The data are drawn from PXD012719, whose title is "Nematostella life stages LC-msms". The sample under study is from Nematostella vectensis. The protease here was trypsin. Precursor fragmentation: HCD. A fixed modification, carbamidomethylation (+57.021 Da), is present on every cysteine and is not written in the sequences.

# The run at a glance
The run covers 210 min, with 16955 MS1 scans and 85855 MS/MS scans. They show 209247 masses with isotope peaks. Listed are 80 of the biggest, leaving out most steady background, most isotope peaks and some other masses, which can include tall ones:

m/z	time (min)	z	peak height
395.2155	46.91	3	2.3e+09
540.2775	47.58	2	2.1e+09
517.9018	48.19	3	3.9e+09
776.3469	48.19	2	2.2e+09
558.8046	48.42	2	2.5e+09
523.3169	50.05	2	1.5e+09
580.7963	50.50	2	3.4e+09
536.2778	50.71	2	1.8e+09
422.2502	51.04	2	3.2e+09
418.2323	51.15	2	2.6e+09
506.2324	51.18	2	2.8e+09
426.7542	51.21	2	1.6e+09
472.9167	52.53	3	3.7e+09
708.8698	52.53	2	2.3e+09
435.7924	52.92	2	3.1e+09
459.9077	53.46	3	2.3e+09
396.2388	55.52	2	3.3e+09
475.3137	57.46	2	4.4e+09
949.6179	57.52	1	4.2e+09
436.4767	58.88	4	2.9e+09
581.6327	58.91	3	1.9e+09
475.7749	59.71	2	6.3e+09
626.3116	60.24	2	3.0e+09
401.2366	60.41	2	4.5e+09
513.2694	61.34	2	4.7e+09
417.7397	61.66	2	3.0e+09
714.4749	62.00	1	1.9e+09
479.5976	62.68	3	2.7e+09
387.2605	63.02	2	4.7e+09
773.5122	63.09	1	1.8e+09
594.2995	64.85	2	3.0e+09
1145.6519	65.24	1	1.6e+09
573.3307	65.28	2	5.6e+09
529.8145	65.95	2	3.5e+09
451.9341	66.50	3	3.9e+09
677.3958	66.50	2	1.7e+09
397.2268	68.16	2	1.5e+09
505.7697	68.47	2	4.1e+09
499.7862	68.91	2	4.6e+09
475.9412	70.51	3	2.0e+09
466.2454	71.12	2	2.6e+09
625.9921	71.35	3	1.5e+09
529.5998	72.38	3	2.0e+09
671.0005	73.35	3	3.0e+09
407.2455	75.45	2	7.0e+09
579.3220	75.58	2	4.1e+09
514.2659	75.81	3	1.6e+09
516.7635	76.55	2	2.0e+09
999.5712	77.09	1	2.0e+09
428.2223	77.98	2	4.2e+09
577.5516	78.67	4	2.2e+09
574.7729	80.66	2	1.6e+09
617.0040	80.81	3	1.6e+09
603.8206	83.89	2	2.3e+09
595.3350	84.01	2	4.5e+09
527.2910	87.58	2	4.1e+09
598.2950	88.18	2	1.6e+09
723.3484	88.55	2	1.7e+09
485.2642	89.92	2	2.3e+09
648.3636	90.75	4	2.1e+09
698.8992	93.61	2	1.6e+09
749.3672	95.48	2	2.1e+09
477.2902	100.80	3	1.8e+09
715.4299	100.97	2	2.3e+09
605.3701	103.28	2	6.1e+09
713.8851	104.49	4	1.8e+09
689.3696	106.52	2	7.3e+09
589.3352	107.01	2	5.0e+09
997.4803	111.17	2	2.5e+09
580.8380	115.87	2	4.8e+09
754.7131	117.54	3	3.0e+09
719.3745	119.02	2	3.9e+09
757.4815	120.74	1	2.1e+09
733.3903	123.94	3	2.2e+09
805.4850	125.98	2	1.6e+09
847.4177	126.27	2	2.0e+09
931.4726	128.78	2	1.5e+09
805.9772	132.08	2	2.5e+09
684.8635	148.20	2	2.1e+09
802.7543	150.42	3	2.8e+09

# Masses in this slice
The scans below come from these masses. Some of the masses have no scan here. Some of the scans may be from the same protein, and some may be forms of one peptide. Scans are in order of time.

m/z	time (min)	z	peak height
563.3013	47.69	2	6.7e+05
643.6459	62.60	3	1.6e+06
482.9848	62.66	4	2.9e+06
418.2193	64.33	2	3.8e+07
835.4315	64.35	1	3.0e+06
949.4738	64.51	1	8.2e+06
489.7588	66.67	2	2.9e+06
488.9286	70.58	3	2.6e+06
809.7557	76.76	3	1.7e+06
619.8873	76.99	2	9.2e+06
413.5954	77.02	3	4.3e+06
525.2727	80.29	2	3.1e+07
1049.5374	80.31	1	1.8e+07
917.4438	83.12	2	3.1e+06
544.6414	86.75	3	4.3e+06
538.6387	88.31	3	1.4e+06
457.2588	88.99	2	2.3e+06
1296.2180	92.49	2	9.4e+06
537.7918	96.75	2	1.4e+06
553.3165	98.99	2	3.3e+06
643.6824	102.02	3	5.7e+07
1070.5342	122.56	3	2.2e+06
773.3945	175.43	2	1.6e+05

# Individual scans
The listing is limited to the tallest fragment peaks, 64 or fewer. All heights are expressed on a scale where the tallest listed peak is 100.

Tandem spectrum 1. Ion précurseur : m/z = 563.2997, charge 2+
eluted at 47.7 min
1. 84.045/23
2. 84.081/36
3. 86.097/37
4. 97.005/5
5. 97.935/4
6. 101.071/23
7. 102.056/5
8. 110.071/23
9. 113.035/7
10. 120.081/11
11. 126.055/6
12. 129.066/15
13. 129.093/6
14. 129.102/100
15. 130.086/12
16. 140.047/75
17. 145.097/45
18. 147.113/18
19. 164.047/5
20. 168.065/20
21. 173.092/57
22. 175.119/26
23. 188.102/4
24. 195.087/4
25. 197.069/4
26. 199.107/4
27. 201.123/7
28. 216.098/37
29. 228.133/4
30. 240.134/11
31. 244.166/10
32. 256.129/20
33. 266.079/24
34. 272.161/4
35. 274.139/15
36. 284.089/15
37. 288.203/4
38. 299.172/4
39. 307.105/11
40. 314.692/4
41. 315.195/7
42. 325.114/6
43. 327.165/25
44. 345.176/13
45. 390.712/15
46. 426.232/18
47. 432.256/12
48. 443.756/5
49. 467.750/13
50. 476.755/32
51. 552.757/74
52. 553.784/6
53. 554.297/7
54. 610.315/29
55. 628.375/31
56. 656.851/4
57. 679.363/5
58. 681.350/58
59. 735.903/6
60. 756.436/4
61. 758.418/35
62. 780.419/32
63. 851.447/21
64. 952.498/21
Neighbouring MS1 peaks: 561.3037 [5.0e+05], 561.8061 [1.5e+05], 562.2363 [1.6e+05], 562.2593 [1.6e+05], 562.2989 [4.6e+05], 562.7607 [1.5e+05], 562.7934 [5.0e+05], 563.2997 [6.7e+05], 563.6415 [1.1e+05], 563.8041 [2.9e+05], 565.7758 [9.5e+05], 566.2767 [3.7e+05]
Peak annotations: 84.081 imm K-NH3, 120.081 imm F, 145.097 a2, 173.092 b2, 175.119 y1, 256.129 b3-H2O, 272.161 int TAV, 274.139 b3, 327.165 b4-H2O, 345.176 b4, 390.712 y6++, 426.232 y7++, 467.750 y8-H2O++, 476.755 y8++, 610.315 y4, 681.350 y5, 780.419 y6, 851.447 y7, 952.498 y8
Candidate sequences:
#1 TATAVAFCKR as its M+1 isotope, probability 99%
Source protein: Small ribosomal subunit protein uS9 (NEMVEDRAFT_v1g245162, A7SGN4)

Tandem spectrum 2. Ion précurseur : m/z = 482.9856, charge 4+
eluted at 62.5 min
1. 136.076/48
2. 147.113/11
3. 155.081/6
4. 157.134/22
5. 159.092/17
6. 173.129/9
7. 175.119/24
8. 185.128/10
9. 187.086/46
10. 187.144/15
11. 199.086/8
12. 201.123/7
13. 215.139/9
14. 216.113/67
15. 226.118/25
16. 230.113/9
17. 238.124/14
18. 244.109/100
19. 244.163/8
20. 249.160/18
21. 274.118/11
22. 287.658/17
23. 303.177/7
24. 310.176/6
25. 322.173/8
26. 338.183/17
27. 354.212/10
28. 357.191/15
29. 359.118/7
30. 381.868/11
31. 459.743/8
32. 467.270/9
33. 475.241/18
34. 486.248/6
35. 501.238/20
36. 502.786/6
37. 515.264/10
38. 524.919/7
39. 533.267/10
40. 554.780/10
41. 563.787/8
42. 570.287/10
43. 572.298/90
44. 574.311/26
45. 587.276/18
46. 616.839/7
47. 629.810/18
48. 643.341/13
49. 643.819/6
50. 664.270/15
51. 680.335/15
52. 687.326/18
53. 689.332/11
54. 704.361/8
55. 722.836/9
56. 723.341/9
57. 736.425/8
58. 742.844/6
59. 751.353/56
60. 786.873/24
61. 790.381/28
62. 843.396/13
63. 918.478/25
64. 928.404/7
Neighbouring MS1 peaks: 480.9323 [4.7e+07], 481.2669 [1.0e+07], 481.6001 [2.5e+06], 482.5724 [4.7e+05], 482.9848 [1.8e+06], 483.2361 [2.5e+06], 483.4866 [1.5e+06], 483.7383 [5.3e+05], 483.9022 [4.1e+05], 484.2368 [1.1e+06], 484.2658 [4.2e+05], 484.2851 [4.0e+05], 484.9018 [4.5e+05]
Peak annotations: 136.076 imm Y, 157.134 int LA-CO, 159.092 imm W, 175.119 y1, 185.128 int LA, 216.113 a2, 226.118 int PQ, 238.124 y3++, 244.109 b2, 287.658 y4++, 338.183 y2, 354.212 int PQK, 357.191 b3, 359.118 int GADD, 381.868 y9+++, 459.743 y7++, 475.241 y3, 501.238 y13+++, 515.264 y8-NH3++, 524.919 y14+++, 563.787 y9-NH3++, 570.287 int PQKTD, 572.298 y9++, 574.311 y4, 629.810 y10++, 687.326 y11++, 689.332 y5, 722.836 y12++, 723.341 y12++ isotope, 742.844 y13-NH3++, 751.353 y13++, 786.873 y14++, 790.381 y6, 918.478 y7
Candidate sequences:
#1 GWLAGADDPQKTDVHYR, probability 99%
Source protein: C2 domain-containing protein (NEMVEDRAFT_v1g170650, A7SHC3)

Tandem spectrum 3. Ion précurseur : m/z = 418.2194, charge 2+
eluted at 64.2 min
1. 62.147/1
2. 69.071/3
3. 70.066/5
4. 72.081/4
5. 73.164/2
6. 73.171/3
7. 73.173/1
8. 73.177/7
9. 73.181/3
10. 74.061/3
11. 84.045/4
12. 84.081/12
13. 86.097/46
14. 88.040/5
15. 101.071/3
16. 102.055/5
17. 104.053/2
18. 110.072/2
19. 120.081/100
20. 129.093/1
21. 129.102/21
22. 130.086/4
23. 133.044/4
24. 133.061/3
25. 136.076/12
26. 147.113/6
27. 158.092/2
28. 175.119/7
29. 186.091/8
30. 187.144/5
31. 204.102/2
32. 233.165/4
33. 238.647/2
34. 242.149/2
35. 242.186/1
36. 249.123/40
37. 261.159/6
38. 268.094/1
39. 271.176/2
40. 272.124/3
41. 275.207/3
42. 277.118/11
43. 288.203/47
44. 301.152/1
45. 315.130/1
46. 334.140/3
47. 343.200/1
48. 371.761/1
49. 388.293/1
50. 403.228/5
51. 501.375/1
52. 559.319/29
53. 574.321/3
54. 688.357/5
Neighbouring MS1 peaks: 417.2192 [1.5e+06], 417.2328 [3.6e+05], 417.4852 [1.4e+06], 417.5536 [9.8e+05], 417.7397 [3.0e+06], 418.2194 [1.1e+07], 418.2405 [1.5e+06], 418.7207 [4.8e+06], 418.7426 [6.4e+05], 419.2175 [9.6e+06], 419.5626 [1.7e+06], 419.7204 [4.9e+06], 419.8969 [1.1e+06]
Peak annotations: 72.081 imm V, 84.045 imm E-H2O, 86.097 imm L/I, 88.040 imm D, 102.055 imm E, 120.081 imm F, 158.092 y1-NH3, 175.119 y1, 249.123 a2, 271.176 y2-NH3, 272.124 int GVD, 277.118 b2, 288.203 y2, 334.140 b3, 403.228 y3, 559.319 y5, 688.357 y6
Candidate sequences:
#1 FEGVDIR, probability 99%
Source protein: Small ribosomal subunit protein uS9 (NEMVEDRAFT_v1g245162, A7SGN4)

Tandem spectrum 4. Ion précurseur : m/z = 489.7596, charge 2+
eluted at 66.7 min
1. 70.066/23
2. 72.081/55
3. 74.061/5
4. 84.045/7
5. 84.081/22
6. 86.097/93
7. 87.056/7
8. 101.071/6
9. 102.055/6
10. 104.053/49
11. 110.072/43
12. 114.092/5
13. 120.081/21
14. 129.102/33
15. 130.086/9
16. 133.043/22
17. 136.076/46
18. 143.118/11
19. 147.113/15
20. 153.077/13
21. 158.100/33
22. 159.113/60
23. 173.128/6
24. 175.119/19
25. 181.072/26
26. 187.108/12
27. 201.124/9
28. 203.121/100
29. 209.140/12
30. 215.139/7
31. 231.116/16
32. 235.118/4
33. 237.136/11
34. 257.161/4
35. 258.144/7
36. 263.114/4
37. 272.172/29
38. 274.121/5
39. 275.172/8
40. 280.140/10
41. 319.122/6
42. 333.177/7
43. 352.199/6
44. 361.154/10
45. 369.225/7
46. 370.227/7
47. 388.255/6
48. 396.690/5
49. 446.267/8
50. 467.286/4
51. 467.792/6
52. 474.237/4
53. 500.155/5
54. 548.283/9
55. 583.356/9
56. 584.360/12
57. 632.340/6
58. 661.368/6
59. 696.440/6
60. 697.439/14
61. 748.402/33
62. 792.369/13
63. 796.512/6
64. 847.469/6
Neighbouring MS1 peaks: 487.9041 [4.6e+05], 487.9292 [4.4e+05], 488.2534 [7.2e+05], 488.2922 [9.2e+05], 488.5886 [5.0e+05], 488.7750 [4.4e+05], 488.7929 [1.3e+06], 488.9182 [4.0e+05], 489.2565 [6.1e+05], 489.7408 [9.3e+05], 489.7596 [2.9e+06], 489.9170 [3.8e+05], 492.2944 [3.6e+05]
Peak annotations: 72.081 imm V, 84.045 imm Q-NH3, 84.081 imm K-NH3, 86.097 imm L/I, 101.071 imm Q, 104.053 imm M, 129.102 y1-H2O, 130.086 y1-NH3, 133.043 imm C(cam), 147.113 y1, 203.121 a2, 231.116 b2, 257.161 y2-H2O, 258.144 y2-NH3, 275.172 y2, 361.154 int SLC, 388.255 y3, 474.237 int SLCL, 548.283 y4, 661.368 y5, 748.402 y6, 847.469 y7
Candidate sequences:
#1 MVSLCLQK, probability 99%
Source protein: non-specific serine/threonine protein kinase (NEMVEDRAFT_v1g130600, A7ST31)

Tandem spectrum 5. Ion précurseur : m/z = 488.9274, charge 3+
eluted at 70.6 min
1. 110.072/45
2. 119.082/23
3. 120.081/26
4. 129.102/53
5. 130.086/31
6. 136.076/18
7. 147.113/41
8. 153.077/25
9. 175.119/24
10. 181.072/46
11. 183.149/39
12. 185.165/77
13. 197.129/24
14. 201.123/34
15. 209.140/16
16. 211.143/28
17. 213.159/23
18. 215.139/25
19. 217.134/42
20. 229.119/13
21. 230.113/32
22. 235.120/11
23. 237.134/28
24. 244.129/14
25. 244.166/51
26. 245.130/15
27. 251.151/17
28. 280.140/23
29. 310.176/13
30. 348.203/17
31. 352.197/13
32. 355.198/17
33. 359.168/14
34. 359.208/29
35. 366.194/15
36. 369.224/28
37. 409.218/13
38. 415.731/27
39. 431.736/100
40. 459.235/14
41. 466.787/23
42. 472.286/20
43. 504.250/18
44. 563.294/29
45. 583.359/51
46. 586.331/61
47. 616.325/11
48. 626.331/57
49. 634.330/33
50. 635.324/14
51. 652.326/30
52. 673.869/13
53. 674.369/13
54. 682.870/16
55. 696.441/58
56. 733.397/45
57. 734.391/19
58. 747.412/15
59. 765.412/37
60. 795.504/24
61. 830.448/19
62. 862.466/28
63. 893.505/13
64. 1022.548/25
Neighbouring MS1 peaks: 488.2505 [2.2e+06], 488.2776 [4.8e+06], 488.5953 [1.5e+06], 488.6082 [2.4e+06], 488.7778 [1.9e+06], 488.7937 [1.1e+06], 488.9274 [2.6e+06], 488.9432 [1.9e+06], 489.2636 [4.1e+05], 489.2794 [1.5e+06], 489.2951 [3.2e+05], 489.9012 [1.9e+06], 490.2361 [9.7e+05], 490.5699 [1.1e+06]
Peak annotations: 110.072 imm H, 120.081 imm F, 175.119 y1, 251.151 b2, 359.208 y3, 366.194 b8++, 409.218 b4, 415.731 y7++, 472.286 y4, 563.294 b6, 586.331 y5, 616.325 b7-H2O, 634.330 b7, 733.397 y6, 830.448 y7
Candidate sequences:
#1 HLGTPGAPFNISPR as its M+1 isotope, probability 90%
Source protein: C2 domain-containing protein (NEMVEDRAFT_v1g170650, A7SHC3)

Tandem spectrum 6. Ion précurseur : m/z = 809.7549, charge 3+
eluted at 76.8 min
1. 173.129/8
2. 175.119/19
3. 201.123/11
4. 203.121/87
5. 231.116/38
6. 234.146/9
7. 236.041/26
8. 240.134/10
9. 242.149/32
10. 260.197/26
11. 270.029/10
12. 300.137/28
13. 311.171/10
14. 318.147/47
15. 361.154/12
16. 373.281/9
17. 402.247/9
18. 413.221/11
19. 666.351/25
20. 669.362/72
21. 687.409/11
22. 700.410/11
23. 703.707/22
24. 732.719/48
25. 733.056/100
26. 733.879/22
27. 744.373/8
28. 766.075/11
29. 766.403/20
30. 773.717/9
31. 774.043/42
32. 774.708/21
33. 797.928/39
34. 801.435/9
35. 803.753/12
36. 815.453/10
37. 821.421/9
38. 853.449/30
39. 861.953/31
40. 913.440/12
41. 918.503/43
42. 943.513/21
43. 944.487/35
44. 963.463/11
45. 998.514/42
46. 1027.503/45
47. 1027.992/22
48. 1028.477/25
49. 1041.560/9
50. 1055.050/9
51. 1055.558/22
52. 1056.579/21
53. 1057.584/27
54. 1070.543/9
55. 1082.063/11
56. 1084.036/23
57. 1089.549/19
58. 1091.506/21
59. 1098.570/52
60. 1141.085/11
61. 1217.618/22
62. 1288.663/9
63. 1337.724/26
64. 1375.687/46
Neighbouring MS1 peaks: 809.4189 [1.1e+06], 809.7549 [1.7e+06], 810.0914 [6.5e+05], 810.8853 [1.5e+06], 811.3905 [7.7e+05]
Peak annotations: 173.129 int SL-CO, 201.123 int SL, 203.121 a2, 231.116 b2, 242.149 int LQ, 260.197 y2, 300.137 b3-H2O, 318.147 b3, 361.154 int SLC, 373.281 y3, 413.221 b4-H2O, 669.362 y12++, 687.409 y6, 703.707 y18+++, 732.719 y19+++, 733.056 y19+++ isotope, 733.879 y13++, 797.928 y14++, 803.753 p-NH3+++, 853.449 y15-NH3++, 861.953 y15++, 918.503 y16++, 998.514 y17++, 1027.503 b18++, 1055.050 y18++, 1055.558 y18++ isotope, 1084.036 b19++, 1089.549 b9, 1098.570 y19++, 1337.724 y12
Candidate sequences:
#1 MVSLCLQKEPANRPDANELLK as its M+1 isotope, probability 99%
Source protein: non-specific serine/threonine protein kinase (NEMVEDRAFT_v1g130600, A7ST31)

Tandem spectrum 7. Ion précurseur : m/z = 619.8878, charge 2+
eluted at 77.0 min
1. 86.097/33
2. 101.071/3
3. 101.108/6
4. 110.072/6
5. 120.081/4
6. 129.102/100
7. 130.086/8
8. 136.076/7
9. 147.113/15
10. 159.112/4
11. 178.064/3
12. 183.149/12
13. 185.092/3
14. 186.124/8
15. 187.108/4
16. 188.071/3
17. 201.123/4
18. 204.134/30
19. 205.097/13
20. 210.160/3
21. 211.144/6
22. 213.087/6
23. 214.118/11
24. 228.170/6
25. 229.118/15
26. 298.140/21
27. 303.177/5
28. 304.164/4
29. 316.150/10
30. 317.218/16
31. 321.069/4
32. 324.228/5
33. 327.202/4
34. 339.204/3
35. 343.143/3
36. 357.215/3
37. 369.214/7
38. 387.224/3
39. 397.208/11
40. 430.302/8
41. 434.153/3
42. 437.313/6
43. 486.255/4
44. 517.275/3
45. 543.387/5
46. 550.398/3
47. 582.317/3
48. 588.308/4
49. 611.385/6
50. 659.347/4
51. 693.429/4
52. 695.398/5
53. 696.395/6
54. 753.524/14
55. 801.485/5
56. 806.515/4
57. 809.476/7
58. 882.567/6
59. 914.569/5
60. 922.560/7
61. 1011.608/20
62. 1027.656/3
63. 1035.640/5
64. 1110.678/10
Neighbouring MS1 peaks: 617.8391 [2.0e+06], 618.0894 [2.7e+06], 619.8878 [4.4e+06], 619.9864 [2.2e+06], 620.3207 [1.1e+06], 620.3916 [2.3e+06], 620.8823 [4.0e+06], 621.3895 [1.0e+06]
Peak annotations: 86.097 imm L/I, 101.108 a1, 129.102 y1-H2O, 130.086 y1-NH3, 147.113 y1, 186.124 y2-H2O, 187.108 y2-NH3, 201.123 int VE-CO, 204.134 y2, 210.160 b2-H2O, 211.144 b2-NH3, 228.170 b2, 229.118 int VE, 317.218 y3, 324.228 int PIL, 339.204 b3-H2O, 357.215 b3, 430.302 y4, 437.313 int PILL, 486.255 b4, 543.387 y5, 550.398 int PILLL, 696.395 b6, 753.524 y7, 809.476 b7, 882.567 y8, 922.560 b8, 1011.608 y9, 1035.640 b9, 1110.678 y10
Candidate sequences:
#1 KVEEPILLLGK, probability 99%
Source protein: Small ribosomal subunit protein uS9 (NEMVEDRAFT_v1g245162, A7SGN4)

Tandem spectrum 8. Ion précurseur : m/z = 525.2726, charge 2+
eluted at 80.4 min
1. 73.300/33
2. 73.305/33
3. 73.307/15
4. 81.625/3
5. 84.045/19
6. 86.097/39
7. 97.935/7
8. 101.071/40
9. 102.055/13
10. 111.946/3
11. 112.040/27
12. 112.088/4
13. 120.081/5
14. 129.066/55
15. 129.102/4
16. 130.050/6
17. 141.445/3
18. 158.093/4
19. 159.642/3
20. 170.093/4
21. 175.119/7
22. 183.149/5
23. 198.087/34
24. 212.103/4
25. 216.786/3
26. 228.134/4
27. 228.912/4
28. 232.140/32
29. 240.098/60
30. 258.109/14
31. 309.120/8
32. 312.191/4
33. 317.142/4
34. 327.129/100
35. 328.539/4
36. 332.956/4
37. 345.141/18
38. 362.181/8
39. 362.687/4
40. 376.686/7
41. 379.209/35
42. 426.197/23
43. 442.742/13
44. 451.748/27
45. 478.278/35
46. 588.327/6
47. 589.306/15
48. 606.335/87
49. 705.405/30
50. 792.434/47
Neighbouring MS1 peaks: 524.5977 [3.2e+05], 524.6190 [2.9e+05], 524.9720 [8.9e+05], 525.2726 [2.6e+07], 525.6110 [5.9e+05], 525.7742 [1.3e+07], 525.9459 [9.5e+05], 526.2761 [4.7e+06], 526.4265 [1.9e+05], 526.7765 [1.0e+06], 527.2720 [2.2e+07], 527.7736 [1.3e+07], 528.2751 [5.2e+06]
Peak annotations: 84.045 imm Q-NH3, 101.071 imm Q, 102.055 a1, 112.088 imm R-NH3, 120.081 imm F, 130.050 b1, 158.093 y1-NH3, 175.119 y1, 228.134 int VQ, 232.140 y2, 240.098 b2-H2O, 258.109 b2, 317.142 a3, 327.129 b3-H2O, 345.141 b3, 362.181 y3-NH3, 379.209 y3, 426.197 b4-H2O, 451.748 y8-H2O++, 478.278 y4, 589.306 y5-NH3, 606.335 y5, 705.405 y6, 792.434 y7
Candidate sequences:
#1 [+42.0106]-SQSVQVFGR, probability 99%
Source protein: Small ribosomal subunit protein uS9 (NEMVEDRAFT_v1g245162, A7SGN4)

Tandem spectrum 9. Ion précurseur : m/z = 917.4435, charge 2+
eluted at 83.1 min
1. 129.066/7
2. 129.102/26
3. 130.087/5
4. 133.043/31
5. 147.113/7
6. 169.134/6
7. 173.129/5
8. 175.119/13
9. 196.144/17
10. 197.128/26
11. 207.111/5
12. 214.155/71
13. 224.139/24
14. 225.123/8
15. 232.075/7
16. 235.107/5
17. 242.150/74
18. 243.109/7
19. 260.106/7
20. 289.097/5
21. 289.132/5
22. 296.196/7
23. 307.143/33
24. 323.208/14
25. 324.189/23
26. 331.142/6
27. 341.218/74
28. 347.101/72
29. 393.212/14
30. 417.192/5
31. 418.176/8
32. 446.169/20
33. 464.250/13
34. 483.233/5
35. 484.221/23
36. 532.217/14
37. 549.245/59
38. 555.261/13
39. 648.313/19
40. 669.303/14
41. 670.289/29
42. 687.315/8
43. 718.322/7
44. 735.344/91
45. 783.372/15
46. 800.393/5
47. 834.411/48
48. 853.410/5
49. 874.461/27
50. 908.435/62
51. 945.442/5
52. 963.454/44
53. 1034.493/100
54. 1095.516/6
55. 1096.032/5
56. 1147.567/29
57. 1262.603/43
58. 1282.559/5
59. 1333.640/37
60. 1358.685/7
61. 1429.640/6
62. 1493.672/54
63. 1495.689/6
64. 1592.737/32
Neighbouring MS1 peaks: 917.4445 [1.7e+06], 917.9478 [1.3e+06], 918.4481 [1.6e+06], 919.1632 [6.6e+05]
Peak annotations: 129.102 y1-H2O, 130.087 y1-NH3, 133.043 imm C(cam), 147.113 y1, 214.155 a2, 224.139 b2-H2O, 225.123 b2-NH3, 232.075 int CA, 242.150 b2, 243.109 int NQ, 260.106 int VC, 289.097 int QC, 289.132 y2-H2O, 307.143 y2, 323.208 b3-H2O, 324.189 b3-NH3, 331.142 int VCA, 341.218 b3, 347.101 int CAD, 417.192 y3-H2O, 418.176 y3-NH3, 446.169 int VCAD, 483.233 b4-H2O, 484.221 b4-NH3, 532.217 y4-NH3, 549.245 y4, 555.261 b5-NH3, 648.313 y5, 669.303 b6-H2O, 670.289 b6-NH3, 687.315 b6, 718.322 y6-NH3, 735.344 y6, 783.372 b7-NH3, 800.393 b7, 834.411 y7, 853.410 y15++, 908.435 p-H2O++, 945.442 y8-H2O, 963.454 y8, 1034.493 y9, 1147.567 y10, 1262.603 y11, 1333.640 y12, 1493.672 y13, 1592.737 y14
Candidate sequences:
#1 QLVCADIAEVSVNQCK, probability 99%
Source protein: mRNA (guanine-N(7))-methyltransferase (NEMVEDRAFT_v1g12461, A7S6Z4)

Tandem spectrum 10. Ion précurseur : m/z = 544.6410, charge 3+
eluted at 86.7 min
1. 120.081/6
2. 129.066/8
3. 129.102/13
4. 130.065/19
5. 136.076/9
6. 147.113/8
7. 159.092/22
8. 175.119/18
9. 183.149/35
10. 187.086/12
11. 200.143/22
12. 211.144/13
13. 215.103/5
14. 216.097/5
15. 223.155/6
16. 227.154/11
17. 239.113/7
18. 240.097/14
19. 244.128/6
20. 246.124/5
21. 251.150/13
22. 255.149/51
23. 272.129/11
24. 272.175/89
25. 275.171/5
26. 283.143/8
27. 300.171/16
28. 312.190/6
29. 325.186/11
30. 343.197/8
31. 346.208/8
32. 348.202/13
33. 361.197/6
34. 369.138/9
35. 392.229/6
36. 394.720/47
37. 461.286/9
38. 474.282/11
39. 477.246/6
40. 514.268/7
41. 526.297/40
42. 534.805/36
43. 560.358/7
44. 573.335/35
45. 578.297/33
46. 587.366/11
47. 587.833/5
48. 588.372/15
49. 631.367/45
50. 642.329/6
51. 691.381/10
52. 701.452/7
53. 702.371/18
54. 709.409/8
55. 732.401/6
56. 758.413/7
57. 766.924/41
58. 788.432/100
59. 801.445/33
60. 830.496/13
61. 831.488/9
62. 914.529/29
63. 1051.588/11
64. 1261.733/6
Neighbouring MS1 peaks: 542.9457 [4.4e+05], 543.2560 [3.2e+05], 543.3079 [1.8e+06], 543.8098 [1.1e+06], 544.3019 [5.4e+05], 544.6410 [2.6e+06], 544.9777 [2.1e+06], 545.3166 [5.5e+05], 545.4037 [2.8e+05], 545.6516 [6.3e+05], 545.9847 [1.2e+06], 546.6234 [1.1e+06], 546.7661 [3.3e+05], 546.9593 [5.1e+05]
Peak annotations: 175.119 y1, 215.103 b2, 244.128 a3, 348.202 int PLH, 461.286 int PLHL, 526.297 y9++, 560.358 int PLHLV, 573.335 y5, 631.367 y11++, 702.371 y6, 709.409 y13++, 758.413 y14-NH3++, 766.924 y14++, 801.445 y7, 914.529 y8, 1051.588 y9, 1261.733 y11
Candidate sequences:
#1 VN[+0.9840]GVPLHLVEPSTLR, probability 99%
Source protein: Small ribosomal subunit protein uS9 (NEMVEDRAFT_v1g245162, A7SGN4)

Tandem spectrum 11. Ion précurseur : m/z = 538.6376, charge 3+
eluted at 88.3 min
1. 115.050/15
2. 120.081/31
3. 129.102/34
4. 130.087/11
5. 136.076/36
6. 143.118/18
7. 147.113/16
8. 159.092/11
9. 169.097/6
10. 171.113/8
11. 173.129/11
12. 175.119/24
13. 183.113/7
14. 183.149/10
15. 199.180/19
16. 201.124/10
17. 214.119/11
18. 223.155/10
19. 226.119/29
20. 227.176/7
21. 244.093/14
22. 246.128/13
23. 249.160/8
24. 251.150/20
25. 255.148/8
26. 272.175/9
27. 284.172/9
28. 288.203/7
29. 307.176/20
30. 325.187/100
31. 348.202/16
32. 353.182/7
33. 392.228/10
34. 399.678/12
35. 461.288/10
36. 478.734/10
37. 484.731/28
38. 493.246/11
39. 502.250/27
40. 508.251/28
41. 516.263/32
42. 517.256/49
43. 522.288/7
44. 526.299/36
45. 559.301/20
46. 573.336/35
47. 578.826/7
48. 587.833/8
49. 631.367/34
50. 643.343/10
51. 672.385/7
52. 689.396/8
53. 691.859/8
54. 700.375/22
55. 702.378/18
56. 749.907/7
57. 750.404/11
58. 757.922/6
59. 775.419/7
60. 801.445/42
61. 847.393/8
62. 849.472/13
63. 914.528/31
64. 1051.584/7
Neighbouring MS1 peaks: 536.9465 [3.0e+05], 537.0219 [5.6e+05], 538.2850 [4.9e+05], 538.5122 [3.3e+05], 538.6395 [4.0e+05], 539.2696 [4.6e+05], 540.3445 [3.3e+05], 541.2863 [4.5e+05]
Peak annotations: 169.097 a2, 175.119 y1, 226.119 a3, 288.203 y2, 325.187 a4, 348.202 int PLH, 353.182 b4, 461.288 int PLHL, 526.299 y9++, 573.336 y5, 631.367 y11++, 672.385 y12-NH3++, 689.396 int PLHLVE, 700.375 b7, 702.378 y6, 757.922 y14++, 801.445 y7, 914.528 y8, 1051.584 y9
Candidate sequences:
#1 VN[-17.0265]GVPLHLVEPSTLR, probability 25%
#2 something else, probability 75%
Source protein: Small ribosomal subunit protein uS9 (NEMVEDRAFT_v1g245162, A7SGN4), if the peptide is right

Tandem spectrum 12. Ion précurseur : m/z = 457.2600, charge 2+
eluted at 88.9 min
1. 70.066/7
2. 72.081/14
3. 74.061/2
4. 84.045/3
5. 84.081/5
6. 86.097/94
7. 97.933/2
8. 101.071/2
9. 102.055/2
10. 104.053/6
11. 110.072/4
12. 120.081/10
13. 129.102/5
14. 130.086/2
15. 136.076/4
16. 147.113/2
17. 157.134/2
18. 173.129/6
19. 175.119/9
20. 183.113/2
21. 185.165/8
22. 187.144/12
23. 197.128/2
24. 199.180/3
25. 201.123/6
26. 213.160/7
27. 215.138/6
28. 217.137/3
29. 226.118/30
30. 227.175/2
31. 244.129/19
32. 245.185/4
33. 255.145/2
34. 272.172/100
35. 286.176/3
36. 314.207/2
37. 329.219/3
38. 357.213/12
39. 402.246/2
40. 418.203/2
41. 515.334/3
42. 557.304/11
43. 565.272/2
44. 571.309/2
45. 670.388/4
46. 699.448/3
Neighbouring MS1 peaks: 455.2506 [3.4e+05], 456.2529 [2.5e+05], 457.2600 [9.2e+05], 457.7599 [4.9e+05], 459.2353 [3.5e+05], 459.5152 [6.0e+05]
Peak annotations: 70.066 imm P, 72.081 imm V, 86.097 imm L/I, 175.119 y1, 185.165 int LV-CO, 199.180 int LL-CO, 213.160 int LV, 226.118 b2-H2O, 227.175 int LL, 244.129 b2, 255.145 y2-NH3, 272.172 y2, 329.219 a3, 357.213 b3, 557.304 y5, 670.388 y6
Candidate sequences:
#1 [+43.0058]-SLLVADPR, probability 90%
Source protein: Small ribosomal subunit protein uS9 (NEMVEDRAFT_v1g245162, A7SGN4)

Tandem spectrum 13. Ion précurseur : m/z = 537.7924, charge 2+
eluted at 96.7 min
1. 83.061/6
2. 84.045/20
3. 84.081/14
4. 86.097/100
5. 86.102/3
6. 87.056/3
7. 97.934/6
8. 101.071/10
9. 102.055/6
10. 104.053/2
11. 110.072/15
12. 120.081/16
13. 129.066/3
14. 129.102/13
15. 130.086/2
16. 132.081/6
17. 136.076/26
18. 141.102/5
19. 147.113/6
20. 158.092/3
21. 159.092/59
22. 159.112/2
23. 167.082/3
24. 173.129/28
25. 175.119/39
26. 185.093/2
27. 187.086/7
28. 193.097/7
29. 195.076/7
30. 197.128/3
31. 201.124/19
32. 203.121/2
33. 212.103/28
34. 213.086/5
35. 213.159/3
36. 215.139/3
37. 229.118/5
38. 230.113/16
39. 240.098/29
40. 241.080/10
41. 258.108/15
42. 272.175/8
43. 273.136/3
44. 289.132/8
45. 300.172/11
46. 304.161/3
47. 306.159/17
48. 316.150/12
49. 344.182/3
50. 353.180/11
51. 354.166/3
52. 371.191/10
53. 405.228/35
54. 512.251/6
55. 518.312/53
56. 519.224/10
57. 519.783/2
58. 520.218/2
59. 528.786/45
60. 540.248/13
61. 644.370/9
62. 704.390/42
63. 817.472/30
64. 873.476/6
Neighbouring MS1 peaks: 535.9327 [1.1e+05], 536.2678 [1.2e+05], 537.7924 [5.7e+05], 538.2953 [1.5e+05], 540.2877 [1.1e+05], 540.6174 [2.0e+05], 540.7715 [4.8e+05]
Peak annotations: 84.045 imm E-H2O, 86.097 imm L/I, 101.071 a1, 102.055 imm E, 104.053 imm M, 158.092 y1-NH3, 159.092 imm W, 175.119 y1, 213.159 int IV, 230.113 a2, 240.098 b2-H2O, 241.080 b2-NH3, 258.108 b2, 272.175 int LW-CO, 289.132 y2-NH3, 300.172 int LW, 306.159 y2, 344.182 y5-NH3++, 353.180 b3-H2O, 354.166 b3-NH3, 371.191 b3, 405.228 y3, 518.312 y4, 528.786 p-H2O++, 540.248 b4-NH3, 704.390 y5, 817.472 y6
Candidate sequences:
#1 QELWIVMR, probability 99%
Source protein: non-specific serine/threonine protein kinase (NEMVEDRAFT_v1g130600, A7ST31)

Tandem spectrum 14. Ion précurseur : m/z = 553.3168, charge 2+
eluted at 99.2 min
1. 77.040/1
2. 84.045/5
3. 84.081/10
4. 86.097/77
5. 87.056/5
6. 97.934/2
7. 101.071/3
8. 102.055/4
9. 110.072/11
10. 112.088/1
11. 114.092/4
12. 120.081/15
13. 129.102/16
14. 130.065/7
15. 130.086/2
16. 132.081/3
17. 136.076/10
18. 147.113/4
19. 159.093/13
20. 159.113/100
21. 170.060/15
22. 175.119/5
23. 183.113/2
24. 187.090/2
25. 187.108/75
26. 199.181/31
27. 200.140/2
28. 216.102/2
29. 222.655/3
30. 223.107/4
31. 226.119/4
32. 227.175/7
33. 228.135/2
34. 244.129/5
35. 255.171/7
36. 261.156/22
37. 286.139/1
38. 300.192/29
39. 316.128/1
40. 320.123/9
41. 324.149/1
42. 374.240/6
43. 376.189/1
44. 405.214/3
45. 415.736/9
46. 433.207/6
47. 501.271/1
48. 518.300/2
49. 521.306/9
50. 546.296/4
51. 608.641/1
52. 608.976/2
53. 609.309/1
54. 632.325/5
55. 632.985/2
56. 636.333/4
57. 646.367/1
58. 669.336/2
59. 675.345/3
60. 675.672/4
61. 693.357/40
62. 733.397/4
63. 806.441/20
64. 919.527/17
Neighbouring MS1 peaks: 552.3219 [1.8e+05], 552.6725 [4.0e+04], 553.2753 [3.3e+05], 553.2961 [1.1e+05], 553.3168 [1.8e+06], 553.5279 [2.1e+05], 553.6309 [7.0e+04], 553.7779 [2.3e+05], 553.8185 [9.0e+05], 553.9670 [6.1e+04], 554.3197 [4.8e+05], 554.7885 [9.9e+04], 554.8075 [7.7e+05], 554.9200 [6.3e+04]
Peak annotations: 84.081 imm K-NH3, 86.097 imm L/I, 87.056 imm N, 120.081 imm F, 129.102 y1-H2O, 130.086 y1-NH3, 147.113 y1, 159.113 a2, 187.108 b2, 199.181 int LI-CO, 200.140 int LN-CO, 227.175 int LI, 228.135 int LN, 244.129 y2-NH3, 261.156 y2, 286.139 int IGD, 300.192 b3, 320.123 int GDF, 374.240 y3, 376.189 int DFL, 433.207 int IGDF, 521.306 y4, 636.333 y5, 675.345 y6-H2O, 693.357 y6, 806.441 y7, 919.527 y8
Candidate sequences:
#1 SVLIGDFLNK, probability 99%
Source protein: mRNA (guanine-N(7))-methyltransferase (NEMVEDRAFT_v1g12461, A7S6Z4)

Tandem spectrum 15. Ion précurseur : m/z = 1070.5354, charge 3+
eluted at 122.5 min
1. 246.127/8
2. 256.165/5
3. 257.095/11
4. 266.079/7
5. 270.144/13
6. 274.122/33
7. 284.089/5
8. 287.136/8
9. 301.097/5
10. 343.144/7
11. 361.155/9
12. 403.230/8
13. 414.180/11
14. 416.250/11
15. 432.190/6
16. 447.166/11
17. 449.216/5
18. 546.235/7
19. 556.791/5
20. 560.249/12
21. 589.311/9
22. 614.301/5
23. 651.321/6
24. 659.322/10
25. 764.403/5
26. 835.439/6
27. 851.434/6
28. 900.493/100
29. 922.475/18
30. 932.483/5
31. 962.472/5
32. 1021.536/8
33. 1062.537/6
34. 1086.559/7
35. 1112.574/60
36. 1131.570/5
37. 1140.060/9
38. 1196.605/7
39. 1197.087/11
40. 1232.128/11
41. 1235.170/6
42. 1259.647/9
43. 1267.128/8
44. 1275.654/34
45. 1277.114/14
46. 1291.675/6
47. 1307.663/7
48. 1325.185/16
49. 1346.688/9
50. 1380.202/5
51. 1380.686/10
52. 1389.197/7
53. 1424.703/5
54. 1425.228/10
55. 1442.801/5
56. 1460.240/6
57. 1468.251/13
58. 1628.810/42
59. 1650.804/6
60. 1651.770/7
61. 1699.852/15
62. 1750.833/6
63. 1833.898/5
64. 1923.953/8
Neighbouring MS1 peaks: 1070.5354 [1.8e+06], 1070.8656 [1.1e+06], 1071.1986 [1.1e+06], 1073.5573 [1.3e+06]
Peak annotations: 246.127 a2, 274.122 b2, 287.136 int SAQ, 343.144 b3-H2O, 361.155 b3, 403.230 y3, 414.180 b4-H2O, 432.190 b4, 447.166 int CSAQ, 556.791 y9++, 560.249 b5, 589.311 y4, 659.322 b6, 900.493 y7, 962.472 y17++, 1112.574 y9, 1131.570 y20-NH3++, 1140.060 y20++, 1196.605 y21++, 1232.128 y22++, 1259.647 y10, 1267.128 y23-NH3++, 1275.654 y23++, 1325.185 y24++, 1346.688 y11, 1380.202 y25-H2O++, 1380.686 y25-NH3++, 1389.197 y25++, 1424.703 y26++, 1460.240 b27++, 1468.251 y27++, 1628.810 y14, 1699.852 y15, 1923.953 y17
Candidate sequences:
#1 LCSAQVSALNQISHAPANSFPDPTLWLDR as its M+1 isotope, probability 99%
Source protein: Transportin-3 (NEMVEDRAFT_v1g174976, A7SW84)

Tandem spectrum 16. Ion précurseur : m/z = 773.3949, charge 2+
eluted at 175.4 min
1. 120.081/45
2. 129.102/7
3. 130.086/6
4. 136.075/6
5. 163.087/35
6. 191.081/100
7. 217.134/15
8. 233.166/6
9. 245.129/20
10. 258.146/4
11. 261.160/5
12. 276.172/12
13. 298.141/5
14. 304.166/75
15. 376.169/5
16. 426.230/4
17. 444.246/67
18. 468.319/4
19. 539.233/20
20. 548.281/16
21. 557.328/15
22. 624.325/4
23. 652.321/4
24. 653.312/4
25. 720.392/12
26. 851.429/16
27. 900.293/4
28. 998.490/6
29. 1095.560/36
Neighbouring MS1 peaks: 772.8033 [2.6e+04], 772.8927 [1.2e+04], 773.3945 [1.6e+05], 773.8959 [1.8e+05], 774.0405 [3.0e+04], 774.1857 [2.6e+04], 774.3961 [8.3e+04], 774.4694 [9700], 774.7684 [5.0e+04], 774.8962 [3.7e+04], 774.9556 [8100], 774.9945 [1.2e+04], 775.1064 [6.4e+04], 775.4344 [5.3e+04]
Peak annotations: 120.081 imm F, 129.102 y1-H2O, 130.086 y1-NH3, 136.075 imm Y, 163.087 a1, 191.081 b1, 217.134 int FP-CO, 233.166 int IF-CO, 245.129 int FP, 258.146 y2-H2O, 261.160 int IF, 276.172 a2, 298.141 int PAE, 304.166 b2, 376.169 int PFM, 426.230 y4-H2O, 444.246 y4, 539.233 int PFMY, 548.281 b4, 557.328 y5, 720.392 y6, 851.429 y7, 998.490 y8, 1095.560 y9
Candidate sequences:
#1 [+43.0058]-FIFPFMYLPAEK, probability 90%
Source protein: C2 domain-containing protein (NEMVEDRAFT_v1g170650, A7SHC3)

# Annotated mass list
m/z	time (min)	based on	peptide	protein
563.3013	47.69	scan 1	TATAVAFCKR as its M+1 isotope	Small ribosomal subunit protein uS9 (A7SGN4)
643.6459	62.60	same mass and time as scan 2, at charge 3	GWLAGADDPQKTDVHYR	C2 domain-containing protein (A7SHC3)
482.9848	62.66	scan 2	GWLAGADDPQKTDVHYR	C2 domain-containing protein (A7SHC3)
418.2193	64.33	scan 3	FEGVDIR	Small ribosomal subunit protein uS9 (A7SGN4)
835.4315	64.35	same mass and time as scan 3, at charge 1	FEGVDIR	Small ribosomal subunit protein uS9 (A7SGN4)
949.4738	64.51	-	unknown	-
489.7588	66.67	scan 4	MVSLCLQK	non-specific serine/threonine protein kinase (A7ST31)
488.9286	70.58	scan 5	HLGTPGAPFNISPR as its M+1 isotope	C2 domain-containing protein (A7SHC3)
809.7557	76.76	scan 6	MVSLCLQKEPANRPDANELLK as its M+1 isotope	non-specific serine/threonine protein kinase (A7ST31)
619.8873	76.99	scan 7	KVEEPILLLGK	Small ribosomal subunit protein uS9 (A7SGN4)
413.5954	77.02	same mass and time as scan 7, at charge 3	KVEEPILLLGK	Small ribosomal subunit protein uS9 (A7SGN4)
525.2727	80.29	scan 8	[+42.0106]-SQSVQVFGR	Small ribosomal subunit protein uS9 (A7SGN4)
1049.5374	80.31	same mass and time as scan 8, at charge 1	[+42.0106]-SQSVQVFGR	Small ribosomal subunit protein uS9 (A7SGN4)
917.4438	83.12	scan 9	QLVCADIAEVSVNQCK	mRNA (guanine-N(7))-methyltransferase (A7S6Z4)
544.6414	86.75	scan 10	VN[+0.9840]GVPLHLVEPSTLR	Small ribosomal subunit protein uS9 (A7SGN4)
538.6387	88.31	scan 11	VN[-17.0265]GVPLHLVEPSTLR (only a guess)	Small ribosomal subunit protein uS9 (A7SGN4), if the peptide is right
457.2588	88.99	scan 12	[+43.0058]-SLLVADPR	Small ribosomal subunit protein uS9 (A7SGN4)
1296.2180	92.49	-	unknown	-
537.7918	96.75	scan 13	QELWIVMR	non-specific serine/threonine protein kinase (A7ST31)
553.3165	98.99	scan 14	SVLIGDFLNK	mRNA (guanine-N(7))-methyltransferase (A7S6Z4)
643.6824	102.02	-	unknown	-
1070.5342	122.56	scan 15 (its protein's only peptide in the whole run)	LCSAQVSALNQISHAPANSFPDPTLWLDR as its M+1 isotope	Transportin-3 (A7SW84) (rests on one peptide)
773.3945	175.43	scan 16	[+43.0058]-FIFPFMYLPAEK	C2 domain-containing protein (A7SHC3)

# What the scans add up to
- Scans 1, 3, 7, 8, 10 and 12: 6 peptides of Small ribosomal subunit protein uS9 (NEMVEDRAFT_v1g245162, A7SGN4). These scans cover residues 2-10, 13-22, 29-43, 45-55, 58-64 and 113-120 of its 141 residues. Scan 11 may belong here too.
- Scans 2, 5 and 16: 3 peptides of C2 domain-containing protein (NEMVEDRAFT_v1g170650, A7SHC3). These scans cover residues 165-178, 214-230 and 242-253 of its 329 residues.
- Scans 4, 6 and 13: 3 peptides of non-specific serine/threonine protein kinase (NEMVEDRAFT_v1g130600, A7ST31). These scans cover residues 85-92 and 270-290 of its 506 residues.
- Scans 9 and 14: 2 peptides of mRNA (guanine-N(7))-methyltransferase (NEMVEDRAFT_v1g12461, A7S6Z4). These scans cover residues 35-44 and 76-91 of its 300 residues.